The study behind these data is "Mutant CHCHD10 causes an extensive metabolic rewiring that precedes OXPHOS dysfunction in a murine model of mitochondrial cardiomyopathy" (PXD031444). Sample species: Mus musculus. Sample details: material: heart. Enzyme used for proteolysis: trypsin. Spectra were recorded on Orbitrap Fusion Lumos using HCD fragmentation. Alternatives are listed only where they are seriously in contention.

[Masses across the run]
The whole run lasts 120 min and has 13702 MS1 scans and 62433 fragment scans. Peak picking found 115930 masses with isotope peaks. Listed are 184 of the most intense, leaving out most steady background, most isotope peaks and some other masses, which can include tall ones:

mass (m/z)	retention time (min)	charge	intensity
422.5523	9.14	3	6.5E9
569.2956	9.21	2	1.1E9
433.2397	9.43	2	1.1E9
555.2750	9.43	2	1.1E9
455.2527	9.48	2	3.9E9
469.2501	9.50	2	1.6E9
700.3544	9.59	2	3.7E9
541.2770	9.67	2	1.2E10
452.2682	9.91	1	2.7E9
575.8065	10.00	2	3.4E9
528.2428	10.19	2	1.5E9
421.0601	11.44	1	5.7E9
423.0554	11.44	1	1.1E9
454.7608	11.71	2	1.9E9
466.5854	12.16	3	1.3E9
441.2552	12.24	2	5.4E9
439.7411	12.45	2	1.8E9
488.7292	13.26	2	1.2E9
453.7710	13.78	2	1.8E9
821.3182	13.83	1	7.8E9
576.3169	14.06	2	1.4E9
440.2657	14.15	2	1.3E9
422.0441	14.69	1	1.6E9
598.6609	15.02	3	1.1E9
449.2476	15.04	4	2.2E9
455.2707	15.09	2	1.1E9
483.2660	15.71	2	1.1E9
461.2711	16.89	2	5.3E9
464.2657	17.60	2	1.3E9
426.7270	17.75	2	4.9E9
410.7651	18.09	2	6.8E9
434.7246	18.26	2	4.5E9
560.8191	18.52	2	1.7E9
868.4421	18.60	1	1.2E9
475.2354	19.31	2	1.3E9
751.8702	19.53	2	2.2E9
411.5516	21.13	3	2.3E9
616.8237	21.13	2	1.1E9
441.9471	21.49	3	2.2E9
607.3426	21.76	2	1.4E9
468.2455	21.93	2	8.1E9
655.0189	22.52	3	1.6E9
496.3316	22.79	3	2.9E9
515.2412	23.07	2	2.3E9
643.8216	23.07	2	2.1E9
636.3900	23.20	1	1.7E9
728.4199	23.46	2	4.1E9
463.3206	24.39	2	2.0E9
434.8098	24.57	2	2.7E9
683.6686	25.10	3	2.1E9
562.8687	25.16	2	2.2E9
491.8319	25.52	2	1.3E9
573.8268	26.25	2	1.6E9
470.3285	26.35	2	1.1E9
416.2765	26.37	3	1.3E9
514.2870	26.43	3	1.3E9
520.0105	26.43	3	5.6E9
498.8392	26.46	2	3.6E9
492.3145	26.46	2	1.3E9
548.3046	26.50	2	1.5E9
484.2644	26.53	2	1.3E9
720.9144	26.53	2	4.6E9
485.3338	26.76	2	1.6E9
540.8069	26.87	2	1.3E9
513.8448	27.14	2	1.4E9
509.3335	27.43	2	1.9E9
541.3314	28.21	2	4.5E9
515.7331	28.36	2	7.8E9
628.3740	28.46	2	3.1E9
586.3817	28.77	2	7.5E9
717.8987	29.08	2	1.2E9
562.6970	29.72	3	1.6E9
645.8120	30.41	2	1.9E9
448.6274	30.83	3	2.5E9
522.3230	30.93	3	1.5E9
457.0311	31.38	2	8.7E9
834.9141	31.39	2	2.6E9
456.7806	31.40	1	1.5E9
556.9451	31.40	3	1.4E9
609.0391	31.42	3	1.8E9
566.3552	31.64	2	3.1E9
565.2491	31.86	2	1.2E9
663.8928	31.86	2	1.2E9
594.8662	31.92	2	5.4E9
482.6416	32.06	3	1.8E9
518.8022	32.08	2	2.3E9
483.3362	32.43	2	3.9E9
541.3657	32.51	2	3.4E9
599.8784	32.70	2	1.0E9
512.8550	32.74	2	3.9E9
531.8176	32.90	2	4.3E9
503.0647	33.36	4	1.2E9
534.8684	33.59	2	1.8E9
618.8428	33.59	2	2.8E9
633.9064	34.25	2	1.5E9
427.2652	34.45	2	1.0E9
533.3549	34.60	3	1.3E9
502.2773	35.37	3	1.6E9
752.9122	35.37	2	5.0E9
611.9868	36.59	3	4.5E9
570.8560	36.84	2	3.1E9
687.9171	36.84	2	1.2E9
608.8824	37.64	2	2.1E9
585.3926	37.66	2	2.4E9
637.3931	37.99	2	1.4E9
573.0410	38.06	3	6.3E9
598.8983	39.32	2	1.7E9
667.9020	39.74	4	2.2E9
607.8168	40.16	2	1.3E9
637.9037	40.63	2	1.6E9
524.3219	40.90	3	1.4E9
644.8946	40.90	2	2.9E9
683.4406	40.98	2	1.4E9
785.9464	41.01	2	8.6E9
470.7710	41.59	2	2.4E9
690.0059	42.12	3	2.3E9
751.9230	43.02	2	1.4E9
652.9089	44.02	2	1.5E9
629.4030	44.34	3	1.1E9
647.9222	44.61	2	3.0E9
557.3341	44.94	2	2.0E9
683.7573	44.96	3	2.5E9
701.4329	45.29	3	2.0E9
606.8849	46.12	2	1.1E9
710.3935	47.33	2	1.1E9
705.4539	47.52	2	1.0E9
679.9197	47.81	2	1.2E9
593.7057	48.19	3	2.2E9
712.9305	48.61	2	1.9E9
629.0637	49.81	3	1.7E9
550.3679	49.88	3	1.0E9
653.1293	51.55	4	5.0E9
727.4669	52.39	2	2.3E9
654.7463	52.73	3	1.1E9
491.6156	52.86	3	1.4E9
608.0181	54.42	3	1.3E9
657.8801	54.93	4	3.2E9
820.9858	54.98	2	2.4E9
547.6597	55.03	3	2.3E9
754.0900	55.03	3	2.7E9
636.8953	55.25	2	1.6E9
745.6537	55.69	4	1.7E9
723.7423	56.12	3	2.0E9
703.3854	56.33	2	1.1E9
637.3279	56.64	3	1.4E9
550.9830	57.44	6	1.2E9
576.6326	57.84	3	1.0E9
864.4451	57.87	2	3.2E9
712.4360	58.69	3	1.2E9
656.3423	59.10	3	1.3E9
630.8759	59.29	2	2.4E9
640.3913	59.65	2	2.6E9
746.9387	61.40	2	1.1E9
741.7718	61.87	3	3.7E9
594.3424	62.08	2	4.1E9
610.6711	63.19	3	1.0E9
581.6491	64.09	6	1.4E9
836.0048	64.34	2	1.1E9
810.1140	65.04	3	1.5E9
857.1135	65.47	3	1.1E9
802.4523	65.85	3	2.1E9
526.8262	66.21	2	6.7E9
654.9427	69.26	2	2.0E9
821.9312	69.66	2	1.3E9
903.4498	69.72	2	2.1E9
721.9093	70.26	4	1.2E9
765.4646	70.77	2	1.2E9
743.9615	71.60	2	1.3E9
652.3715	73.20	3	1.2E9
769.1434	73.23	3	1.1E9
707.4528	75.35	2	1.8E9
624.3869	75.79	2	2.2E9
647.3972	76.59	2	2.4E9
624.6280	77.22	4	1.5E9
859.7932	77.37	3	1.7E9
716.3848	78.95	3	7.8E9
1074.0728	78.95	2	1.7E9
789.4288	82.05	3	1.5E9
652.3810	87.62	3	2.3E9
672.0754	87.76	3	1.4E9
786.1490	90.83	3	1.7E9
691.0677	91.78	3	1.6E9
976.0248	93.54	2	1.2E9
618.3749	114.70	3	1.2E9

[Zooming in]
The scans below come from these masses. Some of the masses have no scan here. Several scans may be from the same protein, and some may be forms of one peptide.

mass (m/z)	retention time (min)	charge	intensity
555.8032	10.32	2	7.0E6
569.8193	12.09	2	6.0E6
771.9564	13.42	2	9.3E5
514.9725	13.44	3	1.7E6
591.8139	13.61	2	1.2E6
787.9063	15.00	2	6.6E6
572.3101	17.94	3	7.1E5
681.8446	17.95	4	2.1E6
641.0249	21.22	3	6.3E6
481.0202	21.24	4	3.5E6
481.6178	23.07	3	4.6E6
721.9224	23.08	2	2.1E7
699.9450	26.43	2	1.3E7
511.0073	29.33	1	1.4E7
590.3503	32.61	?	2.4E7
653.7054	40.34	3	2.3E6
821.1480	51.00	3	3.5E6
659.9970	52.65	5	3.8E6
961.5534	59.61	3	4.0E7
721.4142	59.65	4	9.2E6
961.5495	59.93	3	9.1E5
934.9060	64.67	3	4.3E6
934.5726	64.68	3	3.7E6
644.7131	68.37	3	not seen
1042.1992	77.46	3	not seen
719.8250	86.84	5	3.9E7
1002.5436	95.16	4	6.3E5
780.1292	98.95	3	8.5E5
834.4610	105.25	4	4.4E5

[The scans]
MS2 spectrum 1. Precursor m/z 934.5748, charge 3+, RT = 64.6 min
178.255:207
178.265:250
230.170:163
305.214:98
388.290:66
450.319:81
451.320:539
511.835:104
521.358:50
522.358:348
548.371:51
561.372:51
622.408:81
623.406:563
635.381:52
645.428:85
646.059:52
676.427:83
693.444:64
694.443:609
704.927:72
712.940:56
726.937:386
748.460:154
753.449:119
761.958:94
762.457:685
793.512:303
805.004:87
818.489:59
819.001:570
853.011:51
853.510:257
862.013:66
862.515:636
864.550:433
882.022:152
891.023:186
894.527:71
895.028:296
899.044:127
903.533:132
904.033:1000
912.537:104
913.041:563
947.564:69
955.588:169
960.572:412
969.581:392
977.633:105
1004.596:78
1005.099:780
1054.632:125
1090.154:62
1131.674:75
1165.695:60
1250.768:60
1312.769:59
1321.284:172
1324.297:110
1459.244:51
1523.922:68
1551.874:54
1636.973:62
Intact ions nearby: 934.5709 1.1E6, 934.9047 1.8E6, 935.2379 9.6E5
Best hit: [+304.2071]-RK[+304.2071]EVETTALSTIAVATAK[+304.2071] (prob. 0.99)
Source protein: Titin (Ttn, A2ASS6)
Marked peaks: 451.320 = y1; 522.358 = y2; 623.406 = y3; 694.443 = y4; 793.512 = y5; 864.550 = y6; 977.633 = y7; 511.835 = b3++; 561.372 = b4++; 1250.768 = b5; 726.937 = b7++; 762.457 = b8++; 819.001 = b9++; 862.515 = b10++; 913.041 = b11++; 969.581 = b12++; 1005.099 = b13++; 1054.632 = b14++; 1090.154 = b15++; 676.427 = y4-H2O; 753.449 = b8-H2O++; 853.510 = b10-H2O++; 904.033 = b11-H2O++; 960.572 = b12-H2O++; 1131.674 = b16-H2O++; 305.214 = cleaved tag

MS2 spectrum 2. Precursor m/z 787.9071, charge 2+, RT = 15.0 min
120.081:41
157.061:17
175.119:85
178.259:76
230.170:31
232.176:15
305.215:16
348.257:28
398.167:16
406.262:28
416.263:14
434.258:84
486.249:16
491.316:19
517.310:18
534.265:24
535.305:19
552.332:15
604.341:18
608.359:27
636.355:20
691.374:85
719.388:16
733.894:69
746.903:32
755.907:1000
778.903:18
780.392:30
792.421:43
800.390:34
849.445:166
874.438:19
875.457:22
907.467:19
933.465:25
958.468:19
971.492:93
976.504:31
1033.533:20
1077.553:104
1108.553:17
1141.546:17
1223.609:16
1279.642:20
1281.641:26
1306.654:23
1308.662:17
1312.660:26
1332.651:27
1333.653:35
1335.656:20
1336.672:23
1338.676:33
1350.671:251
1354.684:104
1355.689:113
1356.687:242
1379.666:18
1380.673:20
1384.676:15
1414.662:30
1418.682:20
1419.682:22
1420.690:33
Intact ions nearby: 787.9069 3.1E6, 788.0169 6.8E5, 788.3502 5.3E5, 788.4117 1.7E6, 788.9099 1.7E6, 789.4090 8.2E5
Best hit: [+304.2071]-ETTM[+15.9949]TSSTQIR (prob. 0.90)
Source protein: Titin (Ttn, A2ASS6)
Marked peaks: 175.119 = y1; 416.263 = y3; 517.310 = y4; 604.341 = y5; 691.374 = y6; 792.421 = y7; 1141.546 = y10; 434.258 = b1; 535.305 = b2; 636.355 = b3; 875.457 = y8-CH4SO; 976.504 = y9-CH4SO; 1077.553 = y10-CH4SO; 719.388 = b4-CH4SO; 907.467 = b6-CH4SO; 1223.609 = b9-CH4SO; 406.262 = a1; 608.359 = a3; 755.907 = precursor-CH4SO++; 778.903 = precursor-H2O++; 305.215 = cleaved tag

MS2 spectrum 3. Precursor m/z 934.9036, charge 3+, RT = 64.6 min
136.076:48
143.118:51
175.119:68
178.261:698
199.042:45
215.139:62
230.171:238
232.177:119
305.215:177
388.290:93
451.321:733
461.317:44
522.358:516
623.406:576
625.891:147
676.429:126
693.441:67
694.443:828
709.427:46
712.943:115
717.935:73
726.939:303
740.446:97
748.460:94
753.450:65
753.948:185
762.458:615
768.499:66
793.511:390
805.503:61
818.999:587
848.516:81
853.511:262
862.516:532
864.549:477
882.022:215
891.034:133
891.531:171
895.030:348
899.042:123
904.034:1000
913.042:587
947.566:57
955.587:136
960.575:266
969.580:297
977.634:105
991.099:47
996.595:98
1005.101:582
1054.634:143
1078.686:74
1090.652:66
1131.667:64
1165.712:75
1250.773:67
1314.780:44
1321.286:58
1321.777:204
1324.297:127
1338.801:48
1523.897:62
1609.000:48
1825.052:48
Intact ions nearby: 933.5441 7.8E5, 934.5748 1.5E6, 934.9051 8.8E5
Best hit: [+304.2071]-RK[+304.2071]EVETTALSTIAVATAK[+304.2071] with an M+1 precursor (prob. 0.99)
Source protein: Titin (Ttn, A2ASS6)
Marked peaks: 451.321 = y1; 522.358 = y2; 623.406 = y3; 694.443 = y4; 793.511 = y5; 864.549 = y6; 977.634 = y7; 1078.686 = y8; 1165.712 = y9; 461.317 = b1; 1250.773 = b5; 625.891 = b5++; 726.939 = b7++; 1523.897 = b8; 762.458 = b8++; 818.999 = b9++; 862.516 = b10++; 913.042 = b11++; 969.580 = b12++; 1005.101 = b13++; 1054.634 = b14++; 676.429 = y4-H2O; 717.935 = b7-H2O++; 753.450 = b8-H2O++; 753.948 = b8-NH3++; 853.511 = b10-H2O++; 904.034 = b11-H2O++; 960.575 = b12-H2O++; 996.595 = b13-NH3++; 1131.667 = b16-H2O++; 215.139 = internal TI; 305.215 = cleaved tag

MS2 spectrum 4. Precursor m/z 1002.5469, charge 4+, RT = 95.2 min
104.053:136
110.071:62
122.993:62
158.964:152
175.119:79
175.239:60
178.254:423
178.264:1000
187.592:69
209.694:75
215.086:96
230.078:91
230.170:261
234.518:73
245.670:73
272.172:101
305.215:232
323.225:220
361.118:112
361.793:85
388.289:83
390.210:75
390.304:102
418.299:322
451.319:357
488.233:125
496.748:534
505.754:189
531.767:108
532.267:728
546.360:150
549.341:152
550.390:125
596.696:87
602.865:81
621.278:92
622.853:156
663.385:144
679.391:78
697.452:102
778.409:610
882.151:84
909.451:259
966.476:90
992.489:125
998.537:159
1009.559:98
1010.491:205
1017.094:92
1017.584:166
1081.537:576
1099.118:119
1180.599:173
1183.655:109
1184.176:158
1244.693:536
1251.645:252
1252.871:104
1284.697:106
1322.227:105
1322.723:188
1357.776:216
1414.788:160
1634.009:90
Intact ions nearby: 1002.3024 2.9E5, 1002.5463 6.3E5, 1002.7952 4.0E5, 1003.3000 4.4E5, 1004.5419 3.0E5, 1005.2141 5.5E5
Best hit: [+304.2071]-LMNDMTAVALNYGIYK[+304.2071]QDLPNAEEK[+304.2071]PR (prob. 0.99)
Source protein: Heat shock protein 105 kDa (Hsph1, Q61699)
Marked peaks: 175.119 = y1; 272.172 = y2; 1244.693 = y8; 622.853 = y8++; 1357.776 = y9; 679.391 = y9++; 1017.094 = y12++; 1183.655 = y15++; 1322.227 = y17++; 418.299 = b1; 549.341 = b2; 663.385 = b3; 778.409 = b4; 909.451 = b5; 1010.491 = b6; 1081.537 = b7; 1180.599 = b8; 1251.645 = b9; 992.489 = b6-H2O; 390.304 = a1; 361.118 = internal MND; 104.053 = imm M; 305.215 = cleaved tag; 1322.723 = y17++ isotope

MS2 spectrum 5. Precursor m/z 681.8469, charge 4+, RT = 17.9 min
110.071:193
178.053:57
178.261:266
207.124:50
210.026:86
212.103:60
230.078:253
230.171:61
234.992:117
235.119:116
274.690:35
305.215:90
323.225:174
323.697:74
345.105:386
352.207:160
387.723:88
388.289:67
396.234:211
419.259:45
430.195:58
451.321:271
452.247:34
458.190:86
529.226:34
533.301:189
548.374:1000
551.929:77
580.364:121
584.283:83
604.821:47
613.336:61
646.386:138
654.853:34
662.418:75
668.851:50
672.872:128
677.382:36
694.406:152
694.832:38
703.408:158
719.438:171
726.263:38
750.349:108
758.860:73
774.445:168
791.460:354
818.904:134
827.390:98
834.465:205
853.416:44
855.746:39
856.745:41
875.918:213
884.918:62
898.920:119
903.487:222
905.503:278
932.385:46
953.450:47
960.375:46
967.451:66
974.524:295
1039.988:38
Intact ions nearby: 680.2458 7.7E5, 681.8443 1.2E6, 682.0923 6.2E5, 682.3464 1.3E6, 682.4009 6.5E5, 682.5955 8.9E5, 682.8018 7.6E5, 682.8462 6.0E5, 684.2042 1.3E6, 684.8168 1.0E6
Best hit: [+304.2071]-NNLGAEAPHQNGEC[+57.0215]HPNEK[+304.2071] (prob. 0.90)
Source protein: Heat shock protein 105 kDa (Hsph1, Q61699)
Marked peaks: 451.321 = y1; 580.364 = y2; 694.406 = y3; 791.460 = y4; 396.234 = y4++; 694.832 = y9++; 758.860 = y10++; 827.390 = y11++; 551.929 = y11+++; 875.918 = y12++; 584.283 = y12+++; 1039.988 = y16++; 419.259 = b1; 533.301 = b2; 646.386 = b3; 703.408 = b4; 774.445 = b5; 903.487 = b6; 974.524 = b7; 604.821 = b9++; 668.851 = b10++; 818.904 = b13++; 898.920 = b14++; 967.451 = b15++; 677.382 = y3-NH3; 387.723 = y4-NH3++; 750.349 = y10-NH3++; 207.124 = internal PH-CO; 212.103 = internal PN; 235.119 = internal PH; 110.071 = imm H; 305.215 = cleaved tag

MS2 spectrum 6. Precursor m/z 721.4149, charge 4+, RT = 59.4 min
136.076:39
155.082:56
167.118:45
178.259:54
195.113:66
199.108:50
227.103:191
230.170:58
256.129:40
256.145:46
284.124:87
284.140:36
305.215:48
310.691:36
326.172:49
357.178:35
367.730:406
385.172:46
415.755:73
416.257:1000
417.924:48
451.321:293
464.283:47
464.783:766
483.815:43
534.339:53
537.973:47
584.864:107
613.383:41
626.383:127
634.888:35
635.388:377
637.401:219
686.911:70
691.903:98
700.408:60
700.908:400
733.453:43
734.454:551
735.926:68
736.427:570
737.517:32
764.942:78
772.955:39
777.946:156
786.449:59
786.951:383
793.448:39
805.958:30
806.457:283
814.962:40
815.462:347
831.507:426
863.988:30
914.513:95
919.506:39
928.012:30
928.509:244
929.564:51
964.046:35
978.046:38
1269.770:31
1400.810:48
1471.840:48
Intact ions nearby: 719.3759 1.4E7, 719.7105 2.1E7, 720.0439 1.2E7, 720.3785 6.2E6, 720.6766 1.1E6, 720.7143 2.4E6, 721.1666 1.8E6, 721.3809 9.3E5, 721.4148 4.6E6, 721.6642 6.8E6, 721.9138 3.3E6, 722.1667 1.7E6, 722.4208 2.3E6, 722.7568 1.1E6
Best hit: [+304.2071]-K[+304.2071]TQTTTMATGPEVPPPWK[+304.2071] (prob. 0.99)
Source protein: Titin (Ttn, A2ASS6)
Marked peaks: 451.321 = y1; 637.401 = y2; 734.454 = y3; 367.730 = y3++; 831.507 = y4; 416.257 = y4++; 464.783 = y5++; 737.517 = b1; 483.815 = b3++; 534.339 = b4++; 584.864 = b5++; 1269.770 = b6; 635.388 = b6++; 1400.810 = b7; 700.908 = b7++; 1471.840 = b8; 736.427 = b8++; 786.951 = b9++; 815.462 = b10++; 863.988 = b11++; 928.509 = b12++; 978.046 = b13++; 310.691 = y2-NH3++; 626.383 = b6-H2O++; 691.903 = b7-H2O++; 777.946 = b9-H2O++; 806.457 = b10-H2O++; 919.506 = b12-H2O++; 155.082 = internal GP; 167.118 = internal PP-CO; 195.113 = internal PP; 199.108 = internal PE-CO; 227.103 = internal PE; 256.129 = internal TGP; 256.145 = internal PW-CO; 284.124 = internal GPE; 284.140 = internal PW; 326.172 = internal PEV; 385.172 = internal TGPE; 305.215 = cleaved tag

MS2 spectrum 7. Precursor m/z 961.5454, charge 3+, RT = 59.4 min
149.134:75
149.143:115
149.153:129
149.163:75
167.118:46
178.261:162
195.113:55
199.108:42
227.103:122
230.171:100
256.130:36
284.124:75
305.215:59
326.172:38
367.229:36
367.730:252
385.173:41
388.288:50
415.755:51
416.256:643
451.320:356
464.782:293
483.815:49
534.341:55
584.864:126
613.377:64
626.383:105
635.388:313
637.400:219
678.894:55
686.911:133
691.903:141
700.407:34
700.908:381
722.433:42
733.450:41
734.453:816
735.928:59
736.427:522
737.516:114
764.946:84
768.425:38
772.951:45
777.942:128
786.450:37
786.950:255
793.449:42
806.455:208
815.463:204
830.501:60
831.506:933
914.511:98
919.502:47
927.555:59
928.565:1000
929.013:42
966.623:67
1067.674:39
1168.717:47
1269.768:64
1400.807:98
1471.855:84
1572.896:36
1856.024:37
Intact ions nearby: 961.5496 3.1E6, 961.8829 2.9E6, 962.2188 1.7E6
The same neutral mass as scan 6, in a different charge state and at about the same time. Shared peaks include scan 6's b10++, y1, y2, y3, y3++, y4, y4++ and y5++.
Best hit: [+304.2071]-K[+304.2071]TQTTTMATGPEVPPPWK[+304.2071] (prob. 0.99)
Source protein: Titin (Ttn, A2ASS6)
Marked peaks: 451.320 = y1; 637.400 = y2; 734.453 = y3; 367.730 = y3++; 831.506 = y4; 416.256 = y4++; 928.565 = y5; 464.782 = y5++; 737.516 = b1; 966.623 = b3; 483.815 = b3++; 1067.674 = b4; 534.341 = b4++; 1168.717 = b5; 584.864 = b5++; 1269.768 = b6; 635.388 = b6++; 1400.807 = b7; 700.908 = b7++; 1471.855 = b8; 736.427 = b8++; 1572.896 = b9; 786.950 = b9++; 815.463 = b10++; 1856.024 = b12; 626.383 = b6-H2O++; 691.903 = b7-H2O++; 777.942 = b9-H2O++; 806.455 = b10-H2O++; 919.502 = b12-H2O++; 167.118 = internal PP-CO; 195.113 = internal PP; 199.108 = internal PE-CO; 227.103 = internal PE; 256.130 = internal TGP; 284.124 = internal GPE; 326.172 = internal PEV; 385.173 = internal TGPE; 305.215 = cleaved tag

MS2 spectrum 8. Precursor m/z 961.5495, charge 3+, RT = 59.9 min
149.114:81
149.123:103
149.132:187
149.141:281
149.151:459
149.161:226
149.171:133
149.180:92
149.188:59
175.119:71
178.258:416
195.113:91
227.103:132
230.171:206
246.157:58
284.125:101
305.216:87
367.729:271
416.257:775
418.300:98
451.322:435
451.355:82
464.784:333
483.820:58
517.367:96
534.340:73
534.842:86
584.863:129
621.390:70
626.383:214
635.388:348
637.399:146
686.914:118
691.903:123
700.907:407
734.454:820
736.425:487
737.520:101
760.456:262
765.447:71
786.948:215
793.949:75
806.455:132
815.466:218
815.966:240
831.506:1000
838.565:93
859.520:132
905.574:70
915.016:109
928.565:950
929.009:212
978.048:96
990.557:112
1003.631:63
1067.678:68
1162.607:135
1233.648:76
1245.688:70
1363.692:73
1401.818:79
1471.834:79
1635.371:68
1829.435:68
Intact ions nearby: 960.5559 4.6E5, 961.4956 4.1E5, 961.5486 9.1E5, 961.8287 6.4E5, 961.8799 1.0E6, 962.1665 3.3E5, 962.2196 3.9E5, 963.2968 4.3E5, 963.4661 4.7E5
The same neutral mass as scan 6, at another charge and at about the same time. Recurring here: that scan's b13++, y1, y2, y3, y3++, y4, y4++ and y5++.
Best hit: [+304.2071]-K[+304.2071]TQTTTMATGPEVPPPWK[+304.2071] (prob. 0.99)
Source protein: Titin (Ttn, A2ASS6)
Marked peaks: 451.322 = y1; 637.399 = y2; 734.454 = y3; 367.729 = y3++; 831.506 = y4; 416.257 = y4++; 928.565 = y5; 464.784 = y5++; 737.520 = b1; 838.565 = b2; 483.820 = b3++; 1067.678 = b4; 534.340 = b4++; 584.863 = b5++; 635.388 = b6++; 700.907 = b7++; 1471.834 = b8; 736.425 = b8++; 786.948 = b9++; 815.466 = b10++; 978.048 = b13++; 626.383 = b6-H2O++; 691.903 = b7-H2O++; 806.455 = b10-H2O++; 195.113 = internal PP; 227.103 = internal PE; 284.125 = internal GPE; 305.216 = cleaved tag; 534.842 = b4++ isotope; 815.966 = b10++ isotope

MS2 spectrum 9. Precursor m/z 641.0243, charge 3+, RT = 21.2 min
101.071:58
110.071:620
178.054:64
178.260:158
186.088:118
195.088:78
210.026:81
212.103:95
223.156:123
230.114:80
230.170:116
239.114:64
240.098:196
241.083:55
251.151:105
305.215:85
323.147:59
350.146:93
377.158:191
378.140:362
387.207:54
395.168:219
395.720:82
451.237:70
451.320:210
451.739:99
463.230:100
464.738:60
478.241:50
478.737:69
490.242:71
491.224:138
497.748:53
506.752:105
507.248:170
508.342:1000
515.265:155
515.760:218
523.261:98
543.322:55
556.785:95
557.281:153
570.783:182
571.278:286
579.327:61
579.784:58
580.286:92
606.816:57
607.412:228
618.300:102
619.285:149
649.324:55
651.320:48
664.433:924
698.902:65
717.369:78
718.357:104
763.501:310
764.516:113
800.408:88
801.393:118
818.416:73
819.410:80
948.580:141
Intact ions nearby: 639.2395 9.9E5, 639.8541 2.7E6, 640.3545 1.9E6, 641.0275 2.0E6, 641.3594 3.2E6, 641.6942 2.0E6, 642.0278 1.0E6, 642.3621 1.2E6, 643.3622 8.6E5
Best hit: QEHIQVTHGQVGVGK[+304.2071] (prob. 0.99)
Source protein: Titin (Ttn, A2ASS6)
Marked peaks: 451.320 = y1; 508.342 = y2; 607.412 = y3; 664.433 = y4; 763.501 = y5; 948.580 = y7; 543.322 = y8++; 395.168 = b3; 515.760 = b9++; 579.784 = b10++; 698.902 = y11-NH3++; 240.098 = b2-H2O; 241.083 = b2-NH3; 377.158 = b3-H2O; 378.140 = b3-NH3; 490.242 = b4-H2O; 491.224 = b4-NH3; 618.300 = b5-H2O; 619.285 = b5-NH3; 717.369 = b6-H2O; 718.357 = b6-NH3; 818.416 = b7-H2O; 478.241 = b8-H2O++; 478.737 = b8-NH3++; 506.752 = b9-H2O++; 507.248 = b9-NH3++; 570.783 = b10-H2O++; 571.278 = b10-NH3++; 649.324 = b12-NH3++; 101.071 = a1; 230.114 = a2; 186.088 = internal GQ; 195.088 = internal HG; 223.156 = internal HI-CO; 239.114 = internal TH; 251.151 = internal HI; 323.147 = internal HGQ; 110.071 = imm H; 305.215 = cleaved tag

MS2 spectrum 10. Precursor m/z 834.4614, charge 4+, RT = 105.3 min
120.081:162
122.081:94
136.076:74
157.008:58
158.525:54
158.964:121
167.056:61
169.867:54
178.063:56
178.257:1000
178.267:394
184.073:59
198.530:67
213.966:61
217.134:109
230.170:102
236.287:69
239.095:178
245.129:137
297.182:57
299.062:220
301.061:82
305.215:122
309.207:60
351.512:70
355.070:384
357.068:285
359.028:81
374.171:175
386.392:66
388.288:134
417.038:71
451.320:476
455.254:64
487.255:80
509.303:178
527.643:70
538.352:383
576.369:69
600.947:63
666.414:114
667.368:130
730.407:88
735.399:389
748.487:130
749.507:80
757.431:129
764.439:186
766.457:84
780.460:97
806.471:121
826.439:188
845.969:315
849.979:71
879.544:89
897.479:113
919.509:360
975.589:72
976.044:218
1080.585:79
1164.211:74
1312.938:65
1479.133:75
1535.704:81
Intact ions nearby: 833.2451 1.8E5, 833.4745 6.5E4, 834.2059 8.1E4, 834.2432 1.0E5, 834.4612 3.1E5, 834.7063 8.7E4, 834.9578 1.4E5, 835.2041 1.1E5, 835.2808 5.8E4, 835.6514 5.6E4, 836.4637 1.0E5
Best hit: [+304.2071]-TNFIEADK[+304.2071]YFLPFELAC[+57.0215]QSK[+304.2071] with an M+1 precursor (prob. 0.99)
Source protein: Brefeldin A-inhibited guanine nucleotide-exchange protein 1 (Arfgef1, G3X9K3)
Marked peaks: 451.320 = y1; 538.352 = y2; 666.414 = y3; 826.439 = y4; 897.479 = y5; 667.368 = b3; 780.460 = b4; 764.439 = b8++; 845.969 = b9++; 919.509 = b10++; 976.044 = b11++; 374.171 = internal PFE; 487.255 = internal LPFE; 120.081 = imm F; 136.076 = imm Y; 305.215 = cleaved tag

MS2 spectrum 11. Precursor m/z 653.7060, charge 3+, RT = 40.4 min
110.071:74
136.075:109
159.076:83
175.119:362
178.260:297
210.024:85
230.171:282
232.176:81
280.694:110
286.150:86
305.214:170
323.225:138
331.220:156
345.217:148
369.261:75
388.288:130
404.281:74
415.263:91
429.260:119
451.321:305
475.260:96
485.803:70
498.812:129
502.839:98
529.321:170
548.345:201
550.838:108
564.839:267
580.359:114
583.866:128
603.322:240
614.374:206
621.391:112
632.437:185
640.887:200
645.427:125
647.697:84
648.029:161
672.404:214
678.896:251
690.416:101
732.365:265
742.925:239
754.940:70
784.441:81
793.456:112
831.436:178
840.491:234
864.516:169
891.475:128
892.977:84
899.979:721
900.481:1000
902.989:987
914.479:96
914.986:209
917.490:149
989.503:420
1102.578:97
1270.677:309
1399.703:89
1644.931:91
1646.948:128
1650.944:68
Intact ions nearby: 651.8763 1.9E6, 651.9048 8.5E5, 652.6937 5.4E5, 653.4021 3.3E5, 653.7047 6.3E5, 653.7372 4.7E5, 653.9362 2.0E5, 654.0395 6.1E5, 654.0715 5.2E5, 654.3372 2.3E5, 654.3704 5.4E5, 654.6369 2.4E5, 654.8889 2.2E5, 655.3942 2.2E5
Best hit: [+304.2071]-VREPAISAVEQTAQR (prob. 0.99)
Source protein: Titin (Ttn, A2ASS6)
Marked peaks: 175.119 = y1; 475.260 = y4; 603.322 = y5; 732.365 = y6; 831.436 = y7; 989.503 = y9; 1102.578 = y10; 1270.677 = y12; 404.281 = b1; 280.694 = b2++; 345.217 = b3++; 429.260 = b5++; 485.803 = b6++; 529.321 = b7++; 564.839 = b8++; 614.374 = b9++; 678.896 = b10++; 742.925 = b11++; 793.456 = b12++; 286.150 = y2-NH3; 672.404 = b3-NH3; 840.491 = b5-NH3; 784.441 = b12-H2O++; 647.697 = precursor-H2O+++; 648.029 = precursor-NH3+++; 305.214 = cleaved tag

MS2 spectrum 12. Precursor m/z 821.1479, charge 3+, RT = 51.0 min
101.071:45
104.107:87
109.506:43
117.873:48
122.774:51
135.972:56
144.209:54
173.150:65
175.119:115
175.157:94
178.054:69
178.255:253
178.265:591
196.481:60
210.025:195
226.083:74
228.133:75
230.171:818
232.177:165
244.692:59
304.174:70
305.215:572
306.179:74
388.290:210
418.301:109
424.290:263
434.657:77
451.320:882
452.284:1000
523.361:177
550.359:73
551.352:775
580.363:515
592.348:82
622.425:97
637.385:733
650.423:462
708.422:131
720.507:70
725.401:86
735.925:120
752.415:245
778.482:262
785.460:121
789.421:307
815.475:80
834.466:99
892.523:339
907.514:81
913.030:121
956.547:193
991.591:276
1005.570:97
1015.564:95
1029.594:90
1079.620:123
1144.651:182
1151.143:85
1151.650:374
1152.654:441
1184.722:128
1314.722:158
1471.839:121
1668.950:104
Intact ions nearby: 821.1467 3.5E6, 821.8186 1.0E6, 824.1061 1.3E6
Best hit: [+304.2071]-FVVQNVSAQK[+304.2071]DGEK[+304.2071] (prob. 0.99)
Source protein: Heat shock protein 105 kDa (Hsph1, Q61699)
Marked peaks: 451.320 = y1; 580.363 = y2; 637.385 = y3; 752.415 = y4; 1184.722 = y5; 735.925 = y8++; 785.460 = y9++; 1005.570 = y13++; 452.284 = b1; 551.352 = b2; 650.423 = b3; 778.482 = b4; 892.523 = b5; 991.591 = b6; 913.030 = b11++; 424.290 = a1; 523.361 = a2; 622.425 = a3; 815.475 = precursor-NH3+++; 228.133 = internal VQ; 101.071 = imm Q; 305.215 = cleaved tag

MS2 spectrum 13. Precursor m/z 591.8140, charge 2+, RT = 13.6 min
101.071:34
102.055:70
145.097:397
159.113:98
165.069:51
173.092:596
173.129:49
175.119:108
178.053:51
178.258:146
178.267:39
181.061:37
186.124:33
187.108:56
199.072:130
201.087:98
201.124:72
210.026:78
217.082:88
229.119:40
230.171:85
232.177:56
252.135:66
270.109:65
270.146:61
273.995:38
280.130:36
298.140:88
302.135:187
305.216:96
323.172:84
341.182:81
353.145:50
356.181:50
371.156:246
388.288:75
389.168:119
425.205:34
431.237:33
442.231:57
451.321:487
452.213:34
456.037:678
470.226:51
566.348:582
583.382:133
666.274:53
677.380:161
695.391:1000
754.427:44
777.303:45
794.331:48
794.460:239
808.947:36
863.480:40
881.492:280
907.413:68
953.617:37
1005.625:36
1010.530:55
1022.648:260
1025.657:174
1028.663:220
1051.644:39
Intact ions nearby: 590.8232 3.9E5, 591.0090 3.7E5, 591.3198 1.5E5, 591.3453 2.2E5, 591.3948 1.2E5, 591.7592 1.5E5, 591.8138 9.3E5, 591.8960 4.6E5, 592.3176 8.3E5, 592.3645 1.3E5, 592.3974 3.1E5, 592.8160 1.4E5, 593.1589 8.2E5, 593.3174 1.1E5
Best hit: TAESVEDK[+304.2071] (prob. 0.99)
Source protein: a variant or close relative of Titin (Ttn, A2ASS6)
Marked peaks: 451.321 = y1; 566.348 = y2; 695.391 = y3; 794.460 = y4; 881.492 = y5; 1010.530 = y6; 173.092 = b2; 302.135 = b3; 389.168 = b4; 677.380 = y3-H2O; 863.480 = y5-H2O; 371.156 = b4-H2O; 470.226 = b5-H2O; 145.097 = a2; 159.113 = internal SV-CO; 187.108 = internal SV; 199.072 = internal ES-H2O; 201.087 = internal AE; 201.124 = internal VE-CO; 217.082 = internal ES; 229.119 = internal VE; 102.055 = imm E; 305.216 = cleaved tag

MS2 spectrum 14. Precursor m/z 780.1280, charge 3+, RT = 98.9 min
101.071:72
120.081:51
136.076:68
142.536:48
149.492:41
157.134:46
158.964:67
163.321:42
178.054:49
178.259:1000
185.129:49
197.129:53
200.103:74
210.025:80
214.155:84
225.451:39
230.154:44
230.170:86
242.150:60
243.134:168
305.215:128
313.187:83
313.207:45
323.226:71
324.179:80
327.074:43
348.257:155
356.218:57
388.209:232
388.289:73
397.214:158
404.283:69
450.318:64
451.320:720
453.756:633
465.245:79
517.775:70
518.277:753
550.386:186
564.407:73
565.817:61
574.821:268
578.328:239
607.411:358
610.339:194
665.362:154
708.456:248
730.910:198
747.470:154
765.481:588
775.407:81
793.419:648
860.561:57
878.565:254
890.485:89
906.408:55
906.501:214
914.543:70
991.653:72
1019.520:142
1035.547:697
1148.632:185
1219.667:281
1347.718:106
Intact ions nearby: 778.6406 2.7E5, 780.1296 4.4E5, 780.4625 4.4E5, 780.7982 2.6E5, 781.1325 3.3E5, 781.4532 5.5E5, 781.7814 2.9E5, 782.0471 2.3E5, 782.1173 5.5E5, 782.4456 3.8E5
Best hit: [+304.2071]-C[+57.0215]ISQLELAQLIGTGVK[+304.2071] (prob. 0.99)
Source protein: Brefeldin A-inhibited guanine nucleotide-exchange protein 1 (Arfgef1, G3X9K3) (or a close relative)
Marked peaks: 451.320 = y1; 550.386 = y2; 607.411 = y3; 708.456 = y4; 765.481 = y5; 878.565 = y6; 991.653 = y7; 465.245 = b1; 578.328 = b2; 665.362 = b3; 793.419 = b4; 906.501 = b5; 1035.547 = b6; 1148.632 = b7; 1219.667 = b8; 1347.718 = b9; 747.470 = y5-H2O; 860.561 = y6-H2O; 775.407 = b4-H2O; 157.134 = internal LA-CO; 185.129 = internal LA; 200.103 = internal AQ; 214.155 = internal QL-CO; 242.150 = internal QL; 243.134 = internal LE; 313.187 = internal LAQ; 356.218 = internal LEL; 101.071 = imm Q; 305.215 = cleaved tag

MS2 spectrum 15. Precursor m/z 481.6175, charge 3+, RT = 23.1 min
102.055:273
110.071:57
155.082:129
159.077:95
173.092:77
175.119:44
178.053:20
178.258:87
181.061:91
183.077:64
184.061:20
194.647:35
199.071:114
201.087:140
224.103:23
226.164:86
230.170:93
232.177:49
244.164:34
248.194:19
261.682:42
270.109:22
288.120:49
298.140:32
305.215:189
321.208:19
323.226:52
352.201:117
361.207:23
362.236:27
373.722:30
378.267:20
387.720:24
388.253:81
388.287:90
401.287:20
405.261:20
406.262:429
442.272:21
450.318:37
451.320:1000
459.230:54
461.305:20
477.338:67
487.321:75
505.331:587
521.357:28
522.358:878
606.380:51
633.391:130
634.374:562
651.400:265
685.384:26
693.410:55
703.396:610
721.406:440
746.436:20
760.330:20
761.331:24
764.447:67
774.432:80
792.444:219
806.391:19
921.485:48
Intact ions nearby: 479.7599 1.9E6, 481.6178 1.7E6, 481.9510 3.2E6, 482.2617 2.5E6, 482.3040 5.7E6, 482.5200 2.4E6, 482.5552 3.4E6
Best hit: [+304.2071]-TVESAEAK[+304.2071] (prob. 0.99)
Source protein: a variant or close relative of Titin (Ttn, A2ASS6)
Marked peaks: 451.320 = y1; 226.164 = y1++; 522.358 = y2; 261.682 = y2++; 651.400 = y3; 406.262 = b1; 505.331 = b2; 634.374 = b3; 721.406 = b4; 792.444 = b5; 921.485 = b6; 633.391 = y3-H2O; 487.321 = b2-H2O; 703.396 = b4-H2O; 774.432 = b5-H2O; 378.267 = a1; 477.338 = a2; 606.380 = a3; 693.410 = a4; 764.447 = a5; 159.077 = internal SA; 173.092 = internal AE-CO; 183.077 = internal AE-H2O; 201.087 = internal AE; 270.109 = internal ESA-H2O; 288.120 = internal ESA; 102.055 = imm E; 305.215 = cleaved tag

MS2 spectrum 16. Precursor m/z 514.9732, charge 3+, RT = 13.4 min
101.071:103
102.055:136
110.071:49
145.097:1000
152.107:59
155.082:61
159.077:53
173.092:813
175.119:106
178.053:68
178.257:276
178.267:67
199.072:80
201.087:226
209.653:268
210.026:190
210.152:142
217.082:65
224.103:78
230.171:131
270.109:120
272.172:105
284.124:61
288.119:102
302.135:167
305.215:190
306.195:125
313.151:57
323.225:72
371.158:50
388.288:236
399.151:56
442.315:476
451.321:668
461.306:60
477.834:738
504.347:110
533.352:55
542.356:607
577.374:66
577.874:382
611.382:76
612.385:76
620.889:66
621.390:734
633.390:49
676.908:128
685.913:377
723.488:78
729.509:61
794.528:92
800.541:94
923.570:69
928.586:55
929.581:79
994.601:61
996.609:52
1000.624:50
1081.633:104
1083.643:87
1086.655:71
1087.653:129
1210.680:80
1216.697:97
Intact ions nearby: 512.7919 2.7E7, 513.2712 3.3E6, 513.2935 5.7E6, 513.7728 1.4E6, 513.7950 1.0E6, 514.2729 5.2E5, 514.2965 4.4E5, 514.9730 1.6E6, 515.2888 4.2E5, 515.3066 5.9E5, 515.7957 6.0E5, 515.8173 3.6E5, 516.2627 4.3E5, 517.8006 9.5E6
Best hit: TAESAEAK[+304.2071]K[+304.2071] (prob. 0.99)
Source protein: a variant or close relative of Titin (Ttn, A2ASS6)
Marked peaks: 451.321 = y1; 442.315 = y2++; 477.834 = y3++; 542.356 = y4++; 577.874 = y5++; 621.390 = y6++; 685.913 = y7++; 173.092 = b2; 302.135 = b3; 533.352 = y4-H2O++; 612.385 = y6-H2O++; 676.908 = y7-H2O++; 155.082 = b2-H2O; 284.124 = b3-H2O; 371.158 = b4-H2O; 145.097 = a2; 159.077 = internal SA; 199.072 = internal ES-H2O; 201.087 = internal AE; 217.082 = internal ES; 270.109 = internal AES-H2O; 288.119 = internal AES; 504.347 = internal AK[+304.2071]; 633.390 = internal EAK[+304.2071]; 102.055 = imm E; 305.215 = cleaved tag

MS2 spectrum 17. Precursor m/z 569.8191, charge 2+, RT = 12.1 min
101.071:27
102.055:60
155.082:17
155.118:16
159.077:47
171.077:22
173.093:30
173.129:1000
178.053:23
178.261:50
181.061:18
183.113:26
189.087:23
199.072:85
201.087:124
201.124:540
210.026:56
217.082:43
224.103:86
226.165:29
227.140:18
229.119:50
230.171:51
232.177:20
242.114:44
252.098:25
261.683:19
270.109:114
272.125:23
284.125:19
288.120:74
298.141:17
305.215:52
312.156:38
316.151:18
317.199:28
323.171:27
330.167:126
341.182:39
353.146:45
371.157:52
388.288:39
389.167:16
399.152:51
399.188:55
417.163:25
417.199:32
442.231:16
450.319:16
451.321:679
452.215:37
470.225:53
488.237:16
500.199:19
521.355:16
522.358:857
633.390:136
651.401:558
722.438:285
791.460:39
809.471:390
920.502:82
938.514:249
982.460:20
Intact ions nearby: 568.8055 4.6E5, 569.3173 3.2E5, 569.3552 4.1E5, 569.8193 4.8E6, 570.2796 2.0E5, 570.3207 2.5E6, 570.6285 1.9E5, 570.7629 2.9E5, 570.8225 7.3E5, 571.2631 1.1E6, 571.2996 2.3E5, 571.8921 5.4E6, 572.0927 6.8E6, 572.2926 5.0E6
Compared with scan 15, this peptide measures about 304.21 Da lighter. Recurring here: scan 15's y1, y2 and y3. Moved by the same mass: that scan's b2 to 201.124, b3 to 330.167, b4 to 417.199, b5 to 488.237.
Best hit: TVESAEAK[+304.2071] (prob. 0.99)
Source protein: a variant or close relative of Titin (Ttn, A2ASS6)
Marked peaks: 451.321 = y1; 522.358 = y2; 651.401 = y3; 722.438 = y4; 809.471 = y5; 938.514 = y6; 201.124 = b2; 330.167 = b3; 417.199 = b4; 488.237 = b5; 633.390 = y3-H2O; 791.460 = y5-H2O; 920.502 = y6-H2O; 183.113 = b2-H2O; 312.156 = b3-H2O; 399.188 = b4-H2O; 470.225 = b5-H2O; 173.129 = a2; 159.077 = internal SA; 173.093 = internal AE-CO; 189.087 = internal ES-CO; 199.072 = internal ES-H2O; 201.087 = internal AE; 217.082 = internal ES; 229.119 = internal VE; 270.109 = internal ESA-H2O; 272.125 = internal AEA; 288.120 = internal ESA; 298.141 = internal VES-H2O; 316.151 = internal VES; 417.163 = internal ESAE; 102.055 = imm E; 305.215 = cleaved tag

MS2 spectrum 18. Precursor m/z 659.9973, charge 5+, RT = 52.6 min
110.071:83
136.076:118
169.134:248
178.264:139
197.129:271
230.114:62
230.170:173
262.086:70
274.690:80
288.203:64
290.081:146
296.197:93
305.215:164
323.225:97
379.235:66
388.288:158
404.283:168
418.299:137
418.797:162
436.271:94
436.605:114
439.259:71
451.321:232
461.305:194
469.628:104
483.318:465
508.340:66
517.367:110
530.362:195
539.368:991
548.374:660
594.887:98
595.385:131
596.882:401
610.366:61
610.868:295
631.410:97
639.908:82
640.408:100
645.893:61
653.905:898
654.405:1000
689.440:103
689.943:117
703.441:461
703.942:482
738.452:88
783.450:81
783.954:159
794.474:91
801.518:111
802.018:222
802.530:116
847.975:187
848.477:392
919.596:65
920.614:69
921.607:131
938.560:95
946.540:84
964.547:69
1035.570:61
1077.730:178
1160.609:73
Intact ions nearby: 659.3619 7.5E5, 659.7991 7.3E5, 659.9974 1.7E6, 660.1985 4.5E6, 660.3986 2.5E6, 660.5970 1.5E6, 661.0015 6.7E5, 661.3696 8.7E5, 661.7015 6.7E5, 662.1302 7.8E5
Best hit: [+304.2071]-VK[+304.2071]ELNNVC[+57.0215]EPVVTQPK[+304.2071]PK[+304.2071] (prob. 0.99)
Source protein: Heat shock protein 105 kDa (Hsph1, Q61699)
Marked peaks: 451.321 = y1; 548.374 = y2; 274.690 = y2++; 1077.730 = y4; 539.368 = y4++; 801.518 = y9++; 404.283 = b1; 418.797 = b2++; 483.318 = b3++; 596.882 = b5++; 653.905 = b6++; 703.441 = b7++; 783.450 = b8++; 847.975 = b9++; 530.362 = y2-H2O; 594.887 = y5-NH3++; 169.134 = internal PV-CO; 197.129 = internal PV; 230.114 = internal TQ; 262.086 = internal C[+57.0215]E-CO; 290.081 = internal C[+57.0215]E; 296.197 = internal PVV; 305.215 = cleaved tag; 595.385 = y5-NH3++ isotope; 654.405 = b6++ isotope; 703.942 = b7++ isotope

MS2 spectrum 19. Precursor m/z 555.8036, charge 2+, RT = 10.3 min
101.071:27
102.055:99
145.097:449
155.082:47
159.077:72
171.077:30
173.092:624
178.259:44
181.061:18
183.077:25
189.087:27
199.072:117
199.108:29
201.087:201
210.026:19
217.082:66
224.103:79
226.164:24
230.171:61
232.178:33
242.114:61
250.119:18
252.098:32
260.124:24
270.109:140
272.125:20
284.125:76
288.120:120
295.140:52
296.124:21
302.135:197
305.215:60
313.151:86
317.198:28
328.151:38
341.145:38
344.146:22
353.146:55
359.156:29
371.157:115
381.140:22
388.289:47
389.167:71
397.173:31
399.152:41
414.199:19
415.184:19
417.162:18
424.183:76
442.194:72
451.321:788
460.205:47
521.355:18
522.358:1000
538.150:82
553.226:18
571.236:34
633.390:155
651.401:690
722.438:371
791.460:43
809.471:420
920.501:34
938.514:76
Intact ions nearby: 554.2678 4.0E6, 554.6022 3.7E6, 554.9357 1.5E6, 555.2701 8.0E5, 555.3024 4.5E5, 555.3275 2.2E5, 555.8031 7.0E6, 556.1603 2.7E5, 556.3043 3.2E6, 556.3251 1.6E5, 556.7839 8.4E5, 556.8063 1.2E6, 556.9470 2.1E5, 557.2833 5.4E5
Relative to scan 16, the neutral mass is about 432.31 Da lighter. Recurring here: that scan's b2, b3 and y1.
Best hit: TAESAEAK[+304.2071] (prob. 0.99)
Source protein: a variant or close relative of Titin (Ttn, A2ASS6)
Marked peaks: 451.321 = y1; 522.358 = y2; 651.401 = y3; 722.438 = y4; 809.471 = y5; 938.514 = y6; 173.092 = b2; 302.135 = b3; 389.167 = b4; 460.205 = b5; 633.390 = y3-H2O; 791.460 = y5-H2O; 920.501 = y6-H2O; 155.082 = b2-H2O; 284.125 = b3-H2O; 371.157 = b4-H2O; 442.194 = b5-H2O; 571.236 = b6-H2O; 145.097 = a2; 159.077 = internal SA; 183.077 = internal AE-H2O; 189.087 = internal ES-CO; 199.072 = internal ES-H2O; 201.087 = internal AE; 217.082 = internal ES; 270.109 = internal AES-H2O; 272.125 = internal AEA; 288.120 = internal AES; 359.156 = internal AESA; 417.162 = internal ESAE; 102.055 = imm E; 305.215 = cleaved tag

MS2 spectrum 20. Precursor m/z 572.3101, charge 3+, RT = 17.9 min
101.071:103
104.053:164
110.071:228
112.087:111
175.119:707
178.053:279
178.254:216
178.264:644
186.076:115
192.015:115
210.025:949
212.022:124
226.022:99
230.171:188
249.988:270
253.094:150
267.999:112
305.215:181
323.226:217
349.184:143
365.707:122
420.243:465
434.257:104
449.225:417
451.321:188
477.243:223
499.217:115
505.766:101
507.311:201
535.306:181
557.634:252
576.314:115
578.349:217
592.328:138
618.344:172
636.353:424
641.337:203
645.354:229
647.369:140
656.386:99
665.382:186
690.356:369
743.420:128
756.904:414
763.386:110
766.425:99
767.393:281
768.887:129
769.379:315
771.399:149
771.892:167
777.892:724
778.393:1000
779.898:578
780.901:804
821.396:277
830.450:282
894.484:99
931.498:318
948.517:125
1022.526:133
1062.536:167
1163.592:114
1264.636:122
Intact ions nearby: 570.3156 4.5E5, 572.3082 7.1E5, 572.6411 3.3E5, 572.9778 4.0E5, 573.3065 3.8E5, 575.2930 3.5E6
Compared with scan 2, the neutral mass is about 140.11 Da heavier. The peaks in common include that scan's b1, b2, b3 and y1.
Best hit: [+304.2071]-ETTMTSSTQIRR (prob. 0.90)
Source protein: Titin (Ttn, A2ASS6)
Marked peaks: 175.119 = y1; 948.517 = y8; 641.337 = y11++; 434.257 = b1; 535.306 = b2; 636.353 = b3; 767.393 = b4; 656.386 = y5-NH3; 743.420 = y6-NH3; 830.450 = y7-NH3; 931.498 = y8-NH3; 1062.536 = y9-NH3; 1163.592 = y10-NH3; 1264.636 = y11-NH3; 618.344 = b3-H2O; 507.311 = a2; 101.071 = imm Q; 104.053 = imm M; 112.087 = imm R-NH3; 305.215 = cleaved tag

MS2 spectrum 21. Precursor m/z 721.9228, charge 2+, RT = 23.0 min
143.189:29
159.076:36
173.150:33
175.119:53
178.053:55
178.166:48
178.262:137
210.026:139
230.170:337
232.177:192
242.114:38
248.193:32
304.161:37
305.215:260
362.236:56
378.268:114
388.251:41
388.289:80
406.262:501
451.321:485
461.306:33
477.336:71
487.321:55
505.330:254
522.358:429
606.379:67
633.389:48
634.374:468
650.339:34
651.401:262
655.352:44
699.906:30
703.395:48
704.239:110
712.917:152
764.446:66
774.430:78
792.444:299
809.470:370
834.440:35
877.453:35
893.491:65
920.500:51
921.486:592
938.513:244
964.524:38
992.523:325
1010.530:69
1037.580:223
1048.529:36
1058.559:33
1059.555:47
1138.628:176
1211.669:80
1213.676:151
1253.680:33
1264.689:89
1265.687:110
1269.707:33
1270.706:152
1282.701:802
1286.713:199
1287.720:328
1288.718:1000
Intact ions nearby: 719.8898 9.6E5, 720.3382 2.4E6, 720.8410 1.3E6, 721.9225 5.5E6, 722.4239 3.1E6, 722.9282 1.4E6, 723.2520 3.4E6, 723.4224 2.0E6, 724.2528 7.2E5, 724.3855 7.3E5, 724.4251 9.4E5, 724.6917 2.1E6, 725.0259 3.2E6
Same neutral mass as scan 15, at another charge and at about the same time. The peaks in common include that scan's b1, b2, b3, b5, b6, y1, y2 and y3.
Best hit: [+304.2071]-TVESAEAK[+304.2071] (prob. 0.99)
Source protein: a variant or close relative of Titin (Ttn, A2ASS6)
Marked peaks: 451.321 = y1; 522.358 = y2; 651.401 = y3; 809.470 = y5; 938.513 = y6; 1037.580 = y7; 406.262 = b1; 505.330 = b2; 634.374 = b3; 792.444 = b5; 921.486 = b6; 992.523 = b7; 633.389 = y3-H2O; 920.500 = y6-H2O; 487.321 = b2-H2O; 703.395 = b4-H2O; 774.430 = b5-H2O; 378.268 = a1; 477.336 = a2; 606.379 = a3; 764.446 = a5; 893.491 = a6; 964.524 = a7; 712.917 = precursor-H2O++; 159.076 = internal SA; 305.215 = cleaved tag

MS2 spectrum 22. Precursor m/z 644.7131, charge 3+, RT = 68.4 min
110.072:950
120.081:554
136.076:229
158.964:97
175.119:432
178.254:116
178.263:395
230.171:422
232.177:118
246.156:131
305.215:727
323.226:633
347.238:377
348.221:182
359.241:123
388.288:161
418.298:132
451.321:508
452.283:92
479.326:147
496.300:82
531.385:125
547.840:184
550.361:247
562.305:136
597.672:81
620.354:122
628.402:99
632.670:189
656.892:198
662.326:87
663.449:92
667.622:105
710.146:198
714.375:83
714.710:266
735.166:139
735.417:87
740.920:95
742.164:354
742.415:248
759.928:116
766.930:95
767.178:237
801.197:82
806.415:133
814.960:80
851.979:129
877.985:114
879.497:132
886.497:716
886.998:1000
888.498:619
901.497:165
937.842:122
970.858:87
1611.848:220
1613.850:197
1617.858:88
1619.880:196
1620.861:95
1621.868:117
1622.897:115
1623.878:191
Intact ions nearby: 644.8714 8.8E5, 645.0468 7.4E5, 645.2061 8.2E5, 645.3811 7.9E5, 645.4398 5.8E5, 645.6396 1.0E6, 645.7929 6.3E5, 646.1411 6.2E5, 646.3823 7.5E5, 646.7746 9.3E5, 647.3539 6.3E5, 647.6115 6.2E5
Best hit: [+304.2071]-FLEK[+304.2071]GELANFR (prob. 0.90)
Source protein: Brefeldin A-inhibited guanine nucleotide-exchange protein 1 (Arfgef1, G3X9K3) (or a close relative)
Marked peaks: 175.119 = y1; 620.354 = y5; 806.415 = y7; 740.920 = y10++; 452.283 = b1; 656.892 = b6++; 120.081 = imm F; 305.215 = cleaved tag

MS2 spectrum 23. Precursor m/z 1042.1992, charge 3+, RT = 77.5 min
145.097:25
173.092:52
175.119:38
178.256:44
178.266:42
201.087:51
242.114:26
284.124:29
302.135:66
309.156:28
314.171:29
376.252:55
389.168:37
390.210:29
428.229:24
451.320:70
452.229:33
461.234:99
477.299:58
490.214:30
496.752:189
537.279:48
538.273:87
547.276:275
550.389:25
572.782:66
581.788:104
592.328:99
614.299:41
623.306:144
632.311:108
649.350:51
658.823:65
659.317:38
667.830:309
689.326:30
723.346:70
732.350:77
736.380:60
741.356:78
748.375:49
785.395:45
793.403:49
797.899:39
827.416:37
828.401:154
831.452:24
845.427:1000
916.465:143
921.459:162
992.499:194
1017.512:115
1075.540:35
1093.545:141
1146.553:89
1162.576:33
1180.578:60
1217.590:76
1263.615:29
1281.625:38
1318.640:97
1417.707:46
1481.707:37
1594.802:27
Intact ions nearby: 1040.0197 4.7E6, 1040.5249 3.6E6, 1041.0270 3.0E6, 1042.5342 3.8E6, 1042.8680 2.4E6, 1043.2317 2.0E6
Best hit: [+304.2071]-ATN[+0.9840]GSGQATSTAELLVTAETAPPNFSQR (prob. 0.99)
Source protein: Titin (Ttn, A2ASS6)
Marked peaks: 175.119 = y1; 390.210 = y3; 537.279 = y4; 748.375 = y6; 845.427 = y7; 916.465 = y8; 1017.512 = y9; 1146.553 = y10; 1217.590 = y11; 1318.640 = y12; 1417.707 = y13; 376.252 = b1; 477.299 = b2; 592.328 = b3; 649.350 = b4; 736.380 = b5; 793.403 = b6; 921.459 = b7; 992.499 = b8; 1093.545 = b9; 1180.578 = b10; 1281.625 = b11; 1481.707 = b13; 1594.802 = b14; 827.416 = y7-H2O; 828.401 = y7-NH3; 1075.540 = b9-H2O; 1162.576 = b10-H2O; 1263.615 = b11-H2O; 145.097 = internal AT-CO; 173.092 = internal AT; 201.087 = internal AE; 284.124 = internal TAE-H2O; 302.135 = internal TAE; 309.156 = internal PPN; 314.171 = internal AEL; 389.168 = internal STAE

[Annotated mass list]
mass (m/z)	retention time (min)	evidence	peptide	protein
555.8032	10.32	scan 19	TAESAEAK[+304.2071]	a variant or close relative of Ttn
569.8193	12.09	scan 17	TVESAEAK[+304.2071]	a variant or close relative of Ttn
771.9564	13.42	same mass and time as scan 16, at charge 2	TAESAEAK[+304.2071]K[+304.2071]	a variant or close relative of Ttn
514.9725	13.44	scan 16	TAESAEAK[+304.2071]K[+304.2071]	a variant or close relative of Ttn
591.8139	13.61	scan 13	TAESVEDK[+304.2071]	a variant or close relative of Ttn
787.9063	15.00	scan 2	[+304.2071]-ETTM[+15.9949]TSSTQIR	Ttn
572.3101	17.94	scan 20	[+304.2071]-ETTMTSSTQIRR	Ttn
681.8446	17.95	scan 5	[+304.2071]-NNLGAEAPHQNGEC[+57.0215]HPNEK[+304.2071]	Hsph1
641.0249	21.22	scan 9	QEHIQVTHGQVGVGK[+304.2071]	Ttn
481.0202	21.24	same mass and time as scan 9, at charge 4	QEHIQVTHGQVGVGK[+304.2071]	Ttn
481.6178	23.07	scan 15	[+304.2071]-TVESAEAK[+304.2071]	a variant or close relative of Ttn
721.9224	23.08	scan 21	[+304.2071]-TVESAEAK[+304.2071]	a variant or close relative of Ttn
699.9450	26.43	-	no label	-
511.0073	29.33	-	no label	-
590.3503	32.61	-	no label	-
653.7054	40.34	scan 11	[+304.2071]-VREPAISAVEQTAQR	Ttn
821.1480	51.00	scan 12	[+304.2071]-FVVQNVSAQK[+304.2071]DGEK[+304.2071]	Hsph1
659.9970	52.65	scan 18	[+304.2071]-VK[+304.2071]ELNNVC[+57.0215]EPVVTQPK[+304.2071]PK[+304.2071]	Hsph1
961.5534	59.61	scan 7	[+304.2071]-K[+304.2071]TQTTTMATGPEVPPPWK[+304.2071]	Ttn
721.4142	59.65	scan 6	[+304.2071]-K[+304.2071]TQTTTMATGPEVPPPWK[+304.2071]	Ttn
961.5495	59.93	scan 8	[+304.2071]-K[+304.2071]TQTTTMATGPEVPPPWK[+304.2071]	Ttn
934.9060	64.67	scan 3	[+304.2071]-RK[+304.2071]EVETTALSTIAVATAK[+304.2071] with an M+1 precursor	Ttn
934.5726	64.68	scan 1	[+304.2071]-RK[+304.2071]EVETTALSTIAVATAK[+304.2071]	Ttn
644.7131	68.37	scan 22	[+304.2071]-FLEK[+304.2071]GELANFR	Arfgef1 (or a close relative)
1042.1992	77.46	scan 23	[+304.2071]-ATN[+0.9840]GSGQATSTAELLVTAETAPPNFSQR	Ttn
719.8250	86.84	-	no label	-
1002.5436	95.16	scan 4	[+304.2071]-LMNDMTAVALNYGIYK[+304.2071]QDLPNAEEK[+304.2071]PR	Hsph1
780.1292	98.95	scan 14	[+304.2071]-C[+57.0215]ISQLELAQLIGTGVK[+304.2071]	Arfgef1 (or a close relative)
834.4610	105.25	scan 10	[+304.2071]-TNFIEADK[+304.2071]YFLPFELAC[+57.0215]QSK[+304.2071] with an M+1 precursor	Arfgef1

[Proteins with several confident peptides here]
- Scans 1, 2, 3, 6, 7, 8, 9, 11, 13, 15, 16, 17, 19, 20, 21 and 23: 11 peptides of Titin (Ttn, A2ASS6) or of its close relatives.
- Scans 4, 5, 12 and 18: 4 peptides of Heat shock protein 105 kDa (Hsph1, Q61699). These scans cover residues 170-196, 462-475, 790-807 and 832-850 of its 858 residues.
- Scans 10, 14 and 22: 3 peptides of Brefeldin A-inhibited guanine nucleotide-exchange protein 1 (Arfgef1, G3X9K3). These scans cover residues 72-91, 1047-1062 and 1218-1228 of its 1846 residues. 2 of the peptides could also come from a close relative.